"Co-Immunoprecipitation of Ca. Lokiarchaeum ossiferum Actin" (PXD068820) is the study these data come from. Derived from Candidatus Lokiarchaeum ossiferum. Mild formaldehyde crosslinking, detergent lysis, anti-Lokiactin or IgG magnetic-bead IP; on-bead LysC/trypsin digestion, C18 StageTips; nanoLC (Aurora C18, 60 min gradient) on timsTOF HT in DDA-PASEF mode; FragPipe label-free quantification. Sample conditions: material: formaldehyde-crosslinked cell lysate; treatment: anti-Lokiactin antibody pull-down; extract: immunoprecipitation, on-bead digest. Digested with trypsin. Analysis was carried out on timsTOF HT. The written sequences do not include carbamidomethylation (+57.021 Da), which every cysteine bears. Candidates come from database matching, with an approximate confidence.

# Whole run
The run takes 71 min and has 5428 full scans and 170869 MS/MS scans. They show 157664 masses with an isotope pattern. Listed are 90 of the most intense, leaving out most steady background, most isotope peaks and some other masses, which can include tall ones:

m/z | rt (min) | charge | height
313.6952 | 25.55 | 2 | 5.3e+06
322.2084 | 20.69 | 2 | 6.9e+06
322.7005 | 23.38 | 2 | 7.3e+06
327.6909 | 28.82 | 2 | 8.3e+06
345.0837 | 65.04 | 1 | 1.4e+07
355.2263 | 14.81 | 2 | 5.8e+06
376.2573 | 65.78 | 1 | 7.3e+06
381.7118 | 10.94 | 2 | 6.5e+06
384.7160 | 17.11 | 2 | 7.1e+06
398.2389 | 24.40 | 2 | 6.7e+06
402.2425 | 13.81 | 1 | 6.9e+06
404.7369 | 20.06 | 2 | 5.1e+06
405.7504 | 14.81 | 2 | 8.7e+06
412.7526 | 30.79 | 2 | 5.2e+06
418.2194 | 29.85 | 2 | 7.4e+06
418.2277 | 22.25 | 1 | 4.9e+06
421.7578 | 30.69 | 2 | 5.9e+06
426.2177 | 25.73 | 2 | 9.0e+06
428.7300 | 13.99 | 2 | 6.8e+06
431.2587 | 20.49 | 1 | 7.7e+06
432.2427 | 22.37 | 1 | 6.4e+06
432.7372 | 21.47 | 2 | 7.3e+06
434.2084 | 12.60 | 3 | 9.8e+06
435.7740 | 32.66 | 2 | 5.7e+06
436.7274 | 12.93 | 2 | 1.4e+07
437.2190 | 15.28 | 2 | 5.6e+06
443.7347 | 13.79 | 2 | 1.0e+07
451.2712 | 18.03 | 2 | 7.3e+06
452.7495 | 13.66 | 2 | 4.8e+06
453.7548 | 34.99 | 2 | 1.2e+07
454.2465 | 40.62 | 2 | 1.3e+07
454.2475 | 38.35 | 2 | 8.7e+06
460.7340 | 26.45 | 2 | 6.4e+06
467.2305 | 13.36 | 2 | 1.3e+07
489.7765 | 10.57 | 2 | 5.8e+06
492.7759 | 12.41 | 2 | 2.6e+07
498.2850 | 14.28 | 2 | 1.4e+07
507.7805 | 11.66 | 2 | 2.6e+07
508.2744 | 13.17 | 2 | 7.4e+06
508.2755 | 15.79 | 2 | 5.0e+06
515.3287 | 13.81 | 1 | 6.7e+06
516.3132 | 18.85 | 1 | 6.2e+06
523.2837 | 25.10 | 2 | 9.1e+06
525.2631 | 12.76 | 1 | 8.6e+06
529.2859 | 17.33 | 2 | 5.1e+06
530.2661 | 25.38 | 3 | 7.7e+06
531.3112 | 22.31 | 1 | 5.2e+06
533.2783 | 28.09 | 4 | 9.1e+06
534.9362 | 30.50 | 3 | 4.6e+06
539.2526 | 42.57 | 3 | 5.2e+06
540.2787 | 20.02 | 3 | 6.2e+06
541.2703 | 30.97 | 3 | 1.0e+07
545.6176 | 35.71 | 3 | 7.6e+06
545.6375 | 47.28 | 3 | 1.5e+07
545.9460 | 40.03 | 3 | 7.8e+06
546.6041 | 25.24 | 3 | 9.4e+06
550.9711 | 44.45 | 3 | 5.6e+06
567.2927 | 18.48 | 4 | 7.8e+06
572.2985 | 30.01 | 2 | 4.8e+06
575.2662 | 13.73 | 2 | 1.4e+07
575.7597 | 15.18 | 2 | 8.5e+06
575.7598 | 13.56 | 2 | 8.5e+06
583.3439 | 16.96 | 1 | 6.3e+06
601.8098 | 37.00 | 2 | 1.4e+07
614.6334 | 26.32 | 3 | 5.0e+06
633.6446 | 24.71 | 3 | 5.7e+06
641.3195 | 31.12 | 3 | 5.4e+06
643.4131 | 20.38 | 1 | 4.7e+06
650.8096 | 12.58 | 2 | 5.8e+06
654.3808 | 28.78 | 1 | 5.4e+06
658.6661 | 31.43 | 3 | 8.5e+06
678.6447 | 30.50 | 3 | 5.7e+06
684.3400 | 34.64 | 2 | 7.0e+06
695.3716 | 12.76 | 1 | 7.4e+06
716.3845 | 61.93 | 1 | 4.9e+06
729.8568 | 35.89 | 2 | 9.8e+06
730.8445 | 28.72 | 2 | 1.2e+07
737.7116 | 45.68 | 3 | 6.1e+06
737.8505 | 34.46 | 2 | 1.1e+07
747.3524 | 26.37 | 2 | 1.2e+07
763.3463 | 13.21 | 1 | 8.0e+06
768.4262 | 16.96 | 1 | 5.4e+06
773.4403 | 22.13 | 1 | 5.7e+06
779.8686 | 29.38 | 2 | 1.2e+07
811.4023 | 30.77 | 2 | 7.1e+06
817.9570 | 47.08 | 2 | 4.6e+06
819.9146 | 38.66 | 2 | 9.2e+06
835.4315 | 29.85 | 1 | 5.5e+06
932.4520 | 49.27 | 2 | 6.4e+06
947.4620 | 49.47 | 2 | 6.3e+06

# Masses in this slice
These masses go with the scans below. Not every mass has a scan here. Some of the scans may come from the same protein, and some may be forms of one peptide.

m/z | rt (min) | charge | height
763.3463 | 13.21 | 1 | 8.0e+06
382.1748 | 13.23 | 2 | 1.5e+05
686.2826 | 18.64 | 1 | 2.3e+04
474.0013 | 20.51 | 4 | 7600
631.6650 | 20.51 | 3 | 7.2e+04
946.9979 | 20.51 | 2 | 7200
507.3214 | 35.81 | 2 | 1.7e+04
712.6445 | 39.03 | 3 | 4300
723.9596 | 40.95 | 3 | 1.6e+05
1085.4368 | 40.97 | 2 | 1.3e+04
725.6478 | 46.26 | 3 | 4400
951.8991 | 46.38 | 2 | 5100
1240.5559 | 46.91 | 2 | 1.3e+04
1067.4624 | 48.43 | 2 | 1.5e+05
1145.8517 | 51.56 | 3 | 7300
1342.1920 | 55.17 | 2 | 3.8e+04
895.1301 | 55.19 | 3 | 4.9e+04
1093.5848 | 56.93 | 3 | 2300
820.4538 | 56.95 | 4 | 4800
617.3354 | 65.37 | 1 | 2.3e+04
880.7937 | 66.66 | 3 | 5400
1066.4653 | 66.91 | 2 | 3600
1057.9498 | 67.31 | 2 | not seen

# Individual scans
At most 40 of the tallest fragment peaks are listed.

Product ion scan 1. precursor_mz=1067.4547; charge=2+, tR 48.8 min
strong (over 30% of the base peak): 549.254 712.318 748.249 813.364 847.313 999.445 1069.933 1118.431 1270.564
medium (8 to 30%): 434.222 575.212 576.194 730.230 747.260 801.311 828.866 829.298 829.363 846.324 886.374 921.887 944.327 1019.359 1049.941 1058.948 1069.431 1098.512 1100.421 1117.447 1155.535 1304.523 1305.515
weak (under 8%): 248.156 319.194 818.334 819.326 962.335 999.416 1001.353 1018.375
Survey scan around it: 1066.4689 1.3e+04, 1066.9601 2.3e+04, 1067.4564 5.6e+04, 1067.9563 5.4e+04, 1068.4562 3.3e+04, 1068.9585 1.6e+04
Peptide: QYAN(deam)DN(deam)GVDGVWTYDDATK
Probability correct: 0.95
Protein: Immunoglobulin G-binding protein G (spg, P06654, Streptococcus sp.), a common contaminant
Ion assignments: 999.445 (y8), 813.364 (y7), 847.313 (b8-17), 549.254 (y5), 1118.431 (b11-17), 712.318 (y6), 748.249 (b7-17), 1270.564 (y11), 1155.535 (y10), 1019.359 (b10-17), 576.194 (b5-17), 886.374 (y16^2), 846.324 (b8-18), 921.887 (y17^2), 1098.512 (y9), 434.222 (y4), 1058.948 (parent-17^2), 829.363 (y15^2+i), 1305.515 (b12-17+i), 747.260 (b7-18), 1304.523 (b12-17), 1117.447 (b11-18), 575.212 (b5-18), 828.866 (y15^2), 962.335 (b9-17), 1018.375 (b10-18)

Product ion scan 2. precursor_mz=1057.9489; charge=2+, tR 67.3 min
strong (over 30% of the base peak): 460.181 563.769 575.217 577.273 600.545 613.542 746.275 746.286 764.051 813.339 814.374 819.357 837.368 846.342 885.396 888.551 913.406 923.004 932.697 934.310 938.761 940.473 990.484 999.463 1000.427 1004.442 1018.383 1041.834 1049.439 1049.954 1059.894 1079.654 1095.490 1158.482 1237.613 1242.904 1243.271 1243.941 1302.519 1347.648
Peptide: no reliable match

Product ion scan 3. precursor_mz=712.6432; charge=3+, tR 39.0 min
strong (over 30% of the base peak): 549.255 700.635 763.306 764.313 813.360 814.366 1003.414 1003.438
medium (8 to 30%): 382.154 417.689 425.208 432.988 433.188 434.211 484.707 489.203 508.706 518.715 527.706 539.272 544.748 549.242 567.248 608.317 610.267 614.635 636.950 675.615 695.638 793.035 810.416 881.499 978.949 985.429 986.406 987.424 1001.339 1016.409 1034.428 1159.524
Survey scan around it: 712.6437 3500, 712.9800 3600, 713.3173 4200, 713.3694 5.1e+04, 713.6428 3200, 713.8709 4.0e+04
Peptide: QYANDNGVDGVW(kyn)TYDDATK
Probability correct: 0.40
Protein: Immunoglobulin G-binding protein G (spg, P06654, Streptococcus sp.), a common contaminant, if the peptide is right
Ion assignments: 1003.438 (y8), 813.360 (y7), 549.255 (y5), 763.306 (b7), 986.406 (y8-17), 985.429 (y8-18), 1016.409 (b10-18), 1034.428 (b10), 1159.524 (y10)

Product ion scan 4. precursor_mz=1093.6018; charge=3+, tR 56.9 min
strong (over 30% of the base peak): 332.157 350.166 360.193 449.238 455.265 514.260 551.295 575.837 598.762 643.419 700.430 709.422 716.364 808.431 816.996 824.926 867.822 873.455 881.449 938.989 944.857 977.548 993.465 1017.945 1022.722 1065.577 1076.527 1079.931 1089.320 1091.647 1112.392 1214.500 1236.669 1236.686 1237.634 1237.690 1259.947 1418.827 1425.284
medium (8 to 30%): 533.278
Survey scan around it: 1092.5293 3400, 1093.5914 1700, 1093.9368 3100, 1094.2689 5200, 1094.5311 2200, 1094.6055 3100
Peptide: TFTVTEKPEVIDASELTPAVTTYK(me)LVINGK
Probability correct: 0.30
Protein: Immunoglobulin G-binding protein G (spg, P06654, Streptococcus sp.), a common contaminant, if the peptide is right
Ion assignments: 709.422 (y13^2), 1065.577 (y20-17^2), 575.837 (y10^2), 643.419 (y6), 332.157 (b3-18), 1236.686 (y23^2), 449.238 (b4), 716.364 (b13^2), 350.166 (b3), 700.430 (y13-18^2)

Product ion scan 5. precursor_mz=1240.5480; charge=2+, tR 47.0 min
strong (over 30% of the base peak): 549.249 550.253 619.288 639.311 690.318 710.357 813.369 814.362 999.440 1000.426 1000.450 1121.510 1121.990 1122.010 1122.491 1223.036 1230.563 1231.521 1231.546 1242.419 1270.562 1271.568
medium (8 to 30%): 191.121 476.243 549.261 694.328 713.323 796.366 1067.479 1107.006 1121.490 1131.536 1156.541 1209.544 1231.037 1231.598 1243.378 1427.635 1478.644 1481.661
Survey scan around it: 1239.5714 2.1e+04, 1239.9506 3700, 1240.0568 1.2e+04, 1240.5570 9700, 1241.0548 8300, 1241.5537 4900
Relative to scan 1, the neutral mass is about 346.19 Da heavier. The peaks in common include scan 1's y5, y7, y8 and y11.
Peptide: AFKQ(deam)YANDN(deam)GVDGVWTYDDATK
Probability correct: 0.70
Other possibilities: AFKQ(deam)YAN(deam)DNGVDGVWTYDDATK - 0.10
Localization is not certain.
Protein: Immunoglobulin G-binding protein G (spg, P06654, Streptococcus sp.), a common contaminant, if the peptide is right
Ion assignments (best match): 1000.450 (y8+i), 1231.546 (parent-18^2), 999.440 (y8), 813.369 (y7), 1122.491 (y20-18^2), 710.357 (b6), 549.249 (y5), 1271.568 (y11+i), 639.311 (b5), 1270.562 (y11), 1481.661 (b14), 191.121 (a2), 476.243 (b4)

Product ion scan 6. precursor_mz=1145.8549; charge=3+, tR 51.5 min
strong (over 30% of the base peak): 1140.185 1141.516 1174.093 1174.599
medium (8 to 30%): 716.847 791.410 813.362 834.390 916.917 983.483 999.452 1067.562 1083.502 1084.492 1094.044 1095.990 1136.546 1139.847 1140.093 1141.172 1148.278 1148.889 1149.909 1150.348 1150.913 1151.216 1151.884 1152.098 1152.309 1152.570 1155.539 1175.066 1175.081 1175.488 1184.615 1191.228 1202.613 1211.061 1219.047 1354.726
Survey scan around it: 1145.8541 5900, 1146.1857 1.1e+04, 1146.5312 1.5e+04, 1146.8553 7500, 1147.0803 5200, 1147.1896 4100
Peptide: unassigned

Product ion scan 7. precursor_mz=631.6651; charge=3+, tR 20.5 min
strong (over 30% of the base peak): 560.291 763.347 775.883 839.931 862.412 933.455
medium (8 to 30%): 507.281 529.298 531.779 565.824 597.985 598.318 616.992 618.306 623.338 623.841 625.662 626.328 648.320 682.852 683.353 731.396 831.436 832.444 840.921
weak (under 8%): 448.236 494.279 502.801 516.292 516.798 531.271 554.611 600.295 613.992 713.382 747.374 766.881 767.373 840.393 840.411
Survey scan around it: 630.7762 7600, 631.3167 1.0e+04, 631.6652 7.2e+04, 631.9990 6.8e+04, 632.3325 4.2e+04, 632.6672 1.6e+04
Peptide: TLKGETTTKAVDAETAEK
Probability correct: 0.99
Protein: Immunoglobulin G-binding protein G (spg, P06654, Streptococcus sp.), a common contaminant
Ion assignments: 775.883 (y15^2), 839.931 (y16^2), 763.347 (y7), 560.291 (y16^3), 933.455 (y9), 862.412 (y8), 648.320 (y6), 625.662 (parent-18^3), 832.444 (b8), 598.318 (y17^3+i), 507.281 (b10-18^2), 597.985 (y17^3), 529.298 (b5), 565.824 (b11^2), 623.841 (b12^2+i), 731.396 (b7), 623.338 (b12^2), 683.353 (y13^2+i), 682.852 (y13^2), 766.881 (y15-18^2), 516.798 (b10^2+i), 516.292 (b10^2), 448.236 (y4), 531.271 (y10^2), 767.373 (y15-17^2), 747.374 (y14^2), 713.382 (b7-18)

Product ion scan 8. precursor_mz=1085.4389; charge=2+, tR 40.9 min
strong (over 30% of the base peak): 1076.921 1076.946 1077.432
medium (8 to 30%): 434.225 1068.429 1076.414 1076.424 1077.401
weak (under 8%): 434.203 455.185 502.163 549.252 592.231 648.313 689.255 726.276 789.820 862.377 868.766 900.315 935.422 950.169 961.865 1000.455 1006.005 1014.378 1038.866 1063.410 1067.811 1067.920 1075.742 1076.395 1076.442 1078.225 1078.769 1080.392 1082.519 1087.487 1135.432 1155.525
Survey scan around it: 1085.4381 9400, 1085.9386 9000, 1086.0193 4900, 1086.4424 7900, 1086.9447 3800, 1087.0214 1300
Peptide: QYANDNGVDGVWTYDDATK + a calcium ion in place of two protons (+37.947 Da) (site open)
Probability correct: 0.40
Protein: Immunoglobulin G-binding protein G (spg, P06654, Streptococcus sp.), a common contaminant, if the peptide is right
Ion assignments: 1077.432 (parent-17^2+i), 1076.921 (parent-17^2), 1076.424 (parent-18^2), 434.225 (y4), 549.252 (y5), 592.231 (b5), 789.820 (y14^2), 862.377 (b8), 689.255 (b6-17), 1155.525 (y10)

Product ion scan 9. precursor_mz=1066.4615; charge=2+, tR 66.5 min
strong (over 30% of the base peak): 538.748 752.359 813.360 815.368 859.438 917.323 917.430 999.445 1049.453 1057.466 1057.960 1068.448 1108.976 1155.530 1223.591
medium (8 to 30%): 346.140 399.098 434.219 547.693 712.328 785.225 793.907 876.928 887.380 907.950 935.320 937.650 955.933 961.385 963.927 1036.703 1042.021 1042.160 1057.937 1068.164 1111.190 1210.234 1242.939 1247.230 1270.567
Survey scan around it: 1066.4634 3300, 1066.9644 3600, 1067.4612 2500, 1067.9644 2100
Relative to scan 1, this peptide measures about 1.99 Da lighter. Shared peaks include scan 1's y4, y6, y7, y8, y10 and y11.
Peptide: QYANDNGVDGVWTYDDATK
Probability correct: 0.90
Protein: Immunoglobulin G-binding protein G (spg, P06654, Streptococcus sp.), a common contaminant
Ion assignments: 999.445 (y8), 1057.960 (parent-17^2), 813.360 (y7), 1057.466 (parent-18^2), 1155.530 (y10), 434.219 (y4), 346.140 (b3-17), 712.328 (y6), 1270.567 (y11)

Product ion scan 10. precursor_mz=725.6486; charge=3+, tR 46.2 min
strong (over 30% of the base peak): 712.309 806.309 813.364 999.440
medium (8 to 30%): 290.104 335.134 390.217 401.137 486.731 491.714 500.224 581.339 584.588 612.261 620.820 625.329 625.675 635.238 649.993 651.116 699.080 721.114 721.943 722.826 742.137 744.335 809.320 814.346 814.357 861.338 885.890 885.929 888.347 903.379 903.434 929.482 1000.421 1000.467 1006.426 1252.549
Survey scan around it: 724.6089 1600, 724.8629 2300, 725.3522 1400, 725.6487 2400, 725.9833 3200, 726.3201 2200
Peptide: (carb)-QYANDNGVDGVWTYDDATK
Probability correct: 0.40
Protein: Immunoglobulin G-binding protein G (spg, P06654, Streptococcus sp.), a common contaminant, if the peptide is right
Ion assignments: 999.440 (y8), 813.364 (y7), 712.309 (y6), 806.309 (b7), 500.224 (y8^2), 888.347 (b8-17), 491.714 (y8-17^2), 1252.549 (y11-18), 335.134 (b2), 635.238 (b5)

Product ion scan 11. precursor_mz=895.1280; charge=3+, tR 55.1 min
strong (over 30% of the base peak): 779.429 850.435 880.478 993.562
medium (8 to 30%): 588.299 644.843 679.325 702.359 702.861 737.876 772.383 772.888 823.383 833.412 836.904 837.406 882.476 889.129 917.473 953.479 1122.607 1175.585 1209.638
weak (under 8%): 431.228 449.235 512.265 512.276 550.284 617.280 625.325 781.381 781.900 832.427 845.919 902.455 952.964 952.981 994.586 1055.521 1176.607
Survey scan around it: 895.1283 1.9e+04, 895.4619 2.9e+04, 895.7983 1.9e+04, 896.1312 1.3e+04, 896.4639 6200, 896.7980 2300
Peptide: TFTVTEK(carb)PEVIDASELTPAVTTYK
Probability correct: 0.90
Protein: Immunoglobulin G-binding protein G (spg, P06654, Streptococcus sp.), a common contaminant
Ion assignments: 779.429 (y7), 880.478 (y8), 993.562 (y9), 850.435 (b7), 889.129 (parent-18^3), 1209.638 (y11), 737.876 (b13^2), 644.843 (b11^2), 679.325 (b6), 772.888 (b14-17^2), 917.473 (y17^2), 837.406 (b15-17^2), 588.299 (b10^2), 772.383 (b14-18^2), 836.904 (b15-18^2), 1122.607 (y10), 702.359 (b12^2), 833.412 (b7-17), 1175.585 (b10), 550.284 (b5), 902.455 (b16^2), 832.427 (b7-18), 845.919 (b15^2), 431.228 (b4-18), 512.276 (y4), 449.235 (b4), 952.981 (b17^2), 781.381 (b14^2)

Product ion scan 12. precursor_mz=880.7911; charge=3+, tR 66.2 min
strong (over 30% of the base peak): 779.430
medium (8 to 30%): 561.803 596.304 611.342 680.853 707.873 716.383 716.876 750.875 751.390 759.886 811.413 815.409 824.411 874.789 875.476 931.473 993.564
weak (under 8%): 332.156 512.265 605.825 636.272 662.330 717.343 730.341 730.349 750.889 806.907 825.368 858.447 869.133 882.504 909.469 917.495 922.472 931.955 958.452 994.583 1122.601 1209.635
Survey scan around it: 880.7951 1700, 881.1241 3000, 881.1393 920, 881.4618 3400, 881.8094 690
Compared with scan 11, the neutral mass is about 43.01 Da lighter. Shared peaks include that scan's y4, y7, y9, y10 and y11. Moved by the same mass, divided by the ion's charge: scan 11's b12^2 to 680.853, b13^2 to 716.383, b14^2 to 759.886, b15^2 to 824.411, b17^2 to 931.473.
Peptide: TFTVTEKPEVIDASELTPAVTTYK
Probability correct: 0.90
Protein: Immunoglobulin G-binding protein G (spg, P06654, Streptococcus sp.), a common contaminant
Ion assignments: 779.430 (y7), 931.473 (b17^2), 993.564 (y9), 815.409 (b15-18^2), 824.411 (b15^2), 716.383 (b13^2), 611.342 (y5), 561.803 (y10^2), 680.853 (b12^2), 874.789 (parent-18^3), 751.390 (b14-18^2+i), 759.886 (b14^2), 1122.601 (y10), 922.472 (b17-18^2), 750.889 (b14-18^2), 1209.635 (y11), 332.156 (b3-18), 512.265 (y4), 917.495 (y17^2)

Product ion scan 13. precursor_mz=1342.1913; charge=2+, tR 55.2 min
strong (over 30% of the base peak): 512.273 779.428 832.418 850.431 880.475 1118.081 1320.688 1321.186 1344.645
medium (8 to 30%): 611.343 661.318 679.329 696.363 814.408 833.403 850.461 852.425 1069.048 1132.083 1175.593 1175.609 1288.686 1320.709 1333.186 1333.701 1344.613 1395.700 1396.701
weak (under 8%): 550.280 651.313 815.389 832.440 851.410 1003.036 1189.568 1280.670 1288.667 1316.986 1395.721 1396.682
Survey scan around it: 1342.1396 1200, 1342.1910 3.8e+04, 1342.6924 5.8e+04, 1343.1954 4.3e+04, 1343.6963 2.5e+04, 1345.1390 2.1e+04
Peptide: TFTVTEK(carb)PEVIDASELTPAVTTYK
Probability correct: 0.40
Protein: Immunoglobulin G-binding protein G (spg, P06654, Streptococcus sp.), a common contaminant, if the peptide is right
Ion assignments: 850.431 (b7), 779.428 (y7), 512.273 (y4), 880.475 (y8), 832.418 (b7-18), 1118.081 (y20^2), 1333.701 (parent-17^2), 679.329 (b6), 661.318 (b6-18), 833.403 (b7-17), 1175.593 (b10), 1396.701 (y13+i), 1333.186 (parent-18^2), 1395.700 (y13), 611.343 (y5), 1288.686 (b11), 550.280 (b5), 1280.670 (y12), 1003.036 (y18^2)

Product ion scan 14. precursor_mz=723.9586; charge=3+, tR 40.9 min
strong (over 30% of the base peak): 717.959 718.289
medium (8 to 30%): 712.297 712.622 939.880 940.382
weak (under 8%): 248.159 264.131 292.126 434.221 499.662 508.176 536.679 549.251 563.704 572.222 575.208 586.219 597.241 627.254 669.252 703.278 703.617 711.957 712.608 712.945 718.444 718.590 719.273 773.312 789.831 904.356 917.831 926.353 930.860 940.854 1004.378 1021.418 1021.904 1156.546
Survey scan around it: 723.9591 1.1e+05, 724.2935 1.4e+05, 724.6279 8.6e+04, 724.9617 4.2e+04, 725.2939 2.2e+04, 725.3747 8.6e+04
Peptide: QYANDNGVDGVWTYDDATK with a calcium ion in place of two protons (+37.947 Da); the site is not settled
Probability correct: 0.40
Protein: Immunoglobulin G-binding protein G (spg, P06654, Streptococcus sp.), a common contaminant, if the peptide is right
Ion assignments: 718.289 (parent-17^3), 717.959 (parent-18^3), 940.382 (y17^2+i), 939.880 (y17^2), 264.131 (a2), 904.356 (y16^2), 1021.418 (y18^2), 434.221 (y4), 930.860 (y17-18^2), 292.126 (b2), 789.831 (y14^2), 248.159 (y2), 575.208 (b5-17), 549.251 (y5)

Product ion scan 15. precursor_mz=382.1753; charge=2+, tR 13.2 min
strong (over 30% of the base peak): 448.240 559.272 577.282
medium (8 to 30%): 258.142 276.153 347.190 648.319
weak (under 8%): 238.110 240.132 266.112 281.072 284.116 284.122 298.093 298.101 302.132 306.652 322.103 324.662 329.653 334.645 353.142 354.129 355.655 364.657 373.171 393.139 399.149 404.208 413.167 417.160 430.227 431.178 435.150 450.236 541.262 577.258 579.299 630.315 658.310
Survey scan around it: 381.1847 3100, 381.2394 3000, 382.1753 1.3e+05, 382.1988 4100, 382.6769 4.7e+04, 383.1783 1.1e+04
Peptide: DAETAEK
Probability correct: 0.99
Protein: Immunoglobulin G-binding protein G (spg, P06654, Streptococcus sp.), a common contaminant
Ion assignments: 577.282 (y5), 448.240 (y4), 559.272 (y5-18), 648.319 (y6), 347.190 (y3), 276.153 (y2), 258.142 (y2-18), 302.132 (AET internal), 431.178 (ETAE internal), 430.227 (y4-18), 417.160 (b4), 399.149 (b4-18), 630.315 (y6-18), 373.171 (parent-18^2), 284.122 (AET-18 internal), 324.662 (y6^2), 298.101 (b3-18)

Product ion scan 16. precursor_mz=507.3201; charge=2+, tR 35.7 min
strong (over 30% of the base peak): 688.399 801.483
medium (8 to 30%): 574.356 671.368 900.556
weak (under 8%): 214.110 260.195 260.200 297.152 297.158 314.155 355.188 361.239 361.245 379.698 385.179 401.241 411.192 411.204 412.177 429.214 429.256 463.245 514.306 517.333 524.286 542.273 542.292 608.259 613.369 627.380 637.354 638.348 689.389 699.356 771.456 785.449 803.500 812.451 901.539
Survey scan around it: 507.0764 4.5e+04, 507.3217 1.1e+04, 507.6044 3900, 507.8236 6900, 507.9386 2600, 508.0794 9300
Peptide: LVINGK(fo)TLK
Probability correct: 0.90
Protein: Immunoglobulin G-binding protein G (spg, P06654, Streptococcus sp.), a common contaminant
Ion assignments: 801.483 (y7), 688.399 (y6), 574.356 (y5), 900.556 (y8), 671.368 (y6-17), 517.333 (y4), 361.245 (y3), 401.241 (y7^2), 260.195 (y2)

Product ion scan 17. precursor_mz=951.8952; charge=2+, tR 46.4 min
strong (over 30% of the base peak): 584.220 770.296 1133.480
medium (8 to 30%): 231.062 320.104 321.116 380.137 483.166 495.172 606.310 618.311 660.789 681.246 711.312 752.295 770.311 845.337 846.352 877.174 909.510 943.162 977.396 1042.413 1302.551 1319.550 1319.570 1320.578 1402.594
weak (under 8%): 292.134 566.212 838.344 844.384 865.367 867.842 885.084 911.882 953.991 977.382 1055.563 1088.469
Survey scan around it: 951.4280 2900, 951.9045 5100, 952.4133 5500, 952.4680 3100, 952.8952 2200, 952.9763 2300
Peptide: QYANDNGVDGVWTYDDA
Probability correct: 0.90
Protein: Immunoglobulin G-binding protein G (spg, P06654, Streptococcus sp.), a common contaminant
Ion assignments: 770.296 (y6), 1133.480 (b11), 584.220 (y5), 483.166 (y4), 495.172 (TYDD internal), 1320.578 (b12+i), 231.062 (DD internal), 1319.570 (b12), 1302.551 (b12-17), 1402.594 (b13-18), 320.104 (y3), 845.337 (b8-17), 752.295 (y6-18), 977.396 (b9), 292.134 (b2), 566.212 (y5-18)

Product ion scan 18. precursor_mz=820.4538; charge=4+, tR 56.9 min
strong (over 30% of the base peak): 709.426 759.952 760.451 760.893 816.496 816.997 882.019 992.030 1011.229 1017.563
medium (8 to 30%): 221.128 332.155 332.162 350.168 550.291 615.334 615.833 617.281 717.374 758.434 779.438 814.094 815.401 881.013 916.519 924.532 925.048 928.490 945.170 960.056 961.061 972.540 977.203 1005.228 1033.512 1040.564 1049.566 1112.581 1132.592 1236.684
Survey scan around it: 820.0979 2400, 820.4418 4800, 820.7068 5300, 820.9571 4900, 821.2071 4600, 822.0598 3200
Peptide: TFTVTEKPEVIDASELTPAVTTYK(me)LVINGK
Probability correct: 0.30
Protein: Immunoglobulin G-binding protein G (spg, P06654, Streptococcus sp.), a common contaminant, if the peptide is right
Ion assignments: 709.426 (y13^2), 760.451 (y14^2+i), 759.952 (y14^2), 816.997 (y15^2+i), 816.496 (y15^2), 1017.563 (y19^2), 881.013 (y16^2), 924.532 (y17^2), 221.128 (a2), 1132.592 (b10), 815.401 (b15-18^2), 960.056 (y18^2), 332.162 (b3-18), 550.291 (b5), 350.168 (b3), 1236.684 (y23^2), 977.203 (y27^3), 1033.512 (b9)

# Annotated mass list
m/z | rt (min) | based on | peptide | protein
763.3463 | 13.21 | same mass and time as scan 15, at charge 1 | DAETAEK | spg of Streptococcus sp., a contaminant
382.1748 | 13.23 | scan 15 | DAETAEK | spg of Streptococcus sp., a contaminant
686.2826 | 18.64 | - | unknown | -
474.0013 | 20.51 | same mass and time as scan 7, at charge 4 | TLKGETTTKAVDAETAEK | spg of Streptococcus sp., a contaminant
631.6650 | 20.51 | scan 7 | TLKGETTTKAVDAETAEK | spg of Streptococcus sp., a contaminant
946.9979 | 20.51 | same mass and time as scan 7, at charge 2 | TLKGETTTKAVDAETAEK | spg of Streptococcus sp., a contaminant
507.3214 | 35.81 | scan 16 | LVINGK(fo)TLK | spg of Streptococcus sp., a contaminant
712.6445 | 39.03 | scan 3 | QYANDNGVDGVW(kyn)TYDDATK (only a guess) | spg of Streptococcus sp., a contaminant, if the peptide is right
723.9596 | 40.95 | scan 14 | QYANDNGVDGVWTYDDATK + a calcium ion in place of two protons (+37.947 Da) (site open) (only a guess) | spg of Streptococcus sp., a contaminant, if the peptide is right
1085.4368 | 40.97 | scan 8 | QYANDNGVDGVWTYDDATK, carrying a calcium ion in place of two protons (+37.947 Da) at an undetermined site (only a guess) | spg of Streptococcus sp., a contaminant, if the peptide is right
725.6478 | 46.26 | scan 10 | (carb)-QYANDNGVDGVWTYDDATK (only a guess) | spg of Streptococcus sp., a contaminant, if the peptide is right
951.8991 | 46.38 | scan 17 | QYANDNGVDGVWTYDDA | spg of Streptococcus sp., a contaminant
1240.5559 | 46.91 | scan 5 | AFKQ(deam)YANDN(deam)GVDGVWTYDDATK (uncertain) | spg of Streptococcus sp., a contaminant, if the peptide is right
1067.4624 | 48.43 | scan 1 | QYAN(deam)DN(deam)GVDGVWTYDDATK | spg of Streptococcus sp., a contaminant
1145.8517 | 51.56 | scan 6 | unknown | -
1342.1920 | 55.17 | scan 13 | TFTVTEK(carb)PEVIDASELTPAVTTYK (only a guess) | spg of Streptococcus sp., a contaminant, if the peptide is right
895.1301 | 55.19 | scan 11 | TFTVTEK(carb)PEVIDASELTPAVTTYK | spg of Streptococcus sp., a contaminant
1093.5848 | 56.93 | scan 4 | TFTVTEKPEVIDASELTPAVTTYK(me)LVINGK (only a guess) | spg of Streptococcus sp., a contaminant, if the peptide is right
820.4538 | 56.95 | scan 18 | TFTVTEKPEVIDASELTPAVTTYK(me)LVINGK (only a guess) | spg of Streptococcus sp., a contaminant, if the peptide is right
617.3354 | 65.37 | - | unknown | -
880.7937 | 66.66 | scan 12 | TFTVTEKPEVIDASELTPAVTTYK | spg of Streptococcus sp., a contaminant
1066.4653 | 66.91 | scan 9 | QYANDNGVDGVWTYDDATK | spg of Streptococcus sp., a contaminant
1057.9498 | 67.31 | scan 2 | unknown | -

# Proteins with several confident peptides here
- Scans 1, 7, 9, 11, 12, 15, 16 and 17: 6 peptides of Immunoglobulin G-binding protein G (spg, P06654, Streptococcus sp.), a common contaminant. These scans cover residues 277-324 and 328-346 of its 448 residues. Scans 3, 4, 5, 8, 10, 13, 14 and 18 may belong here too.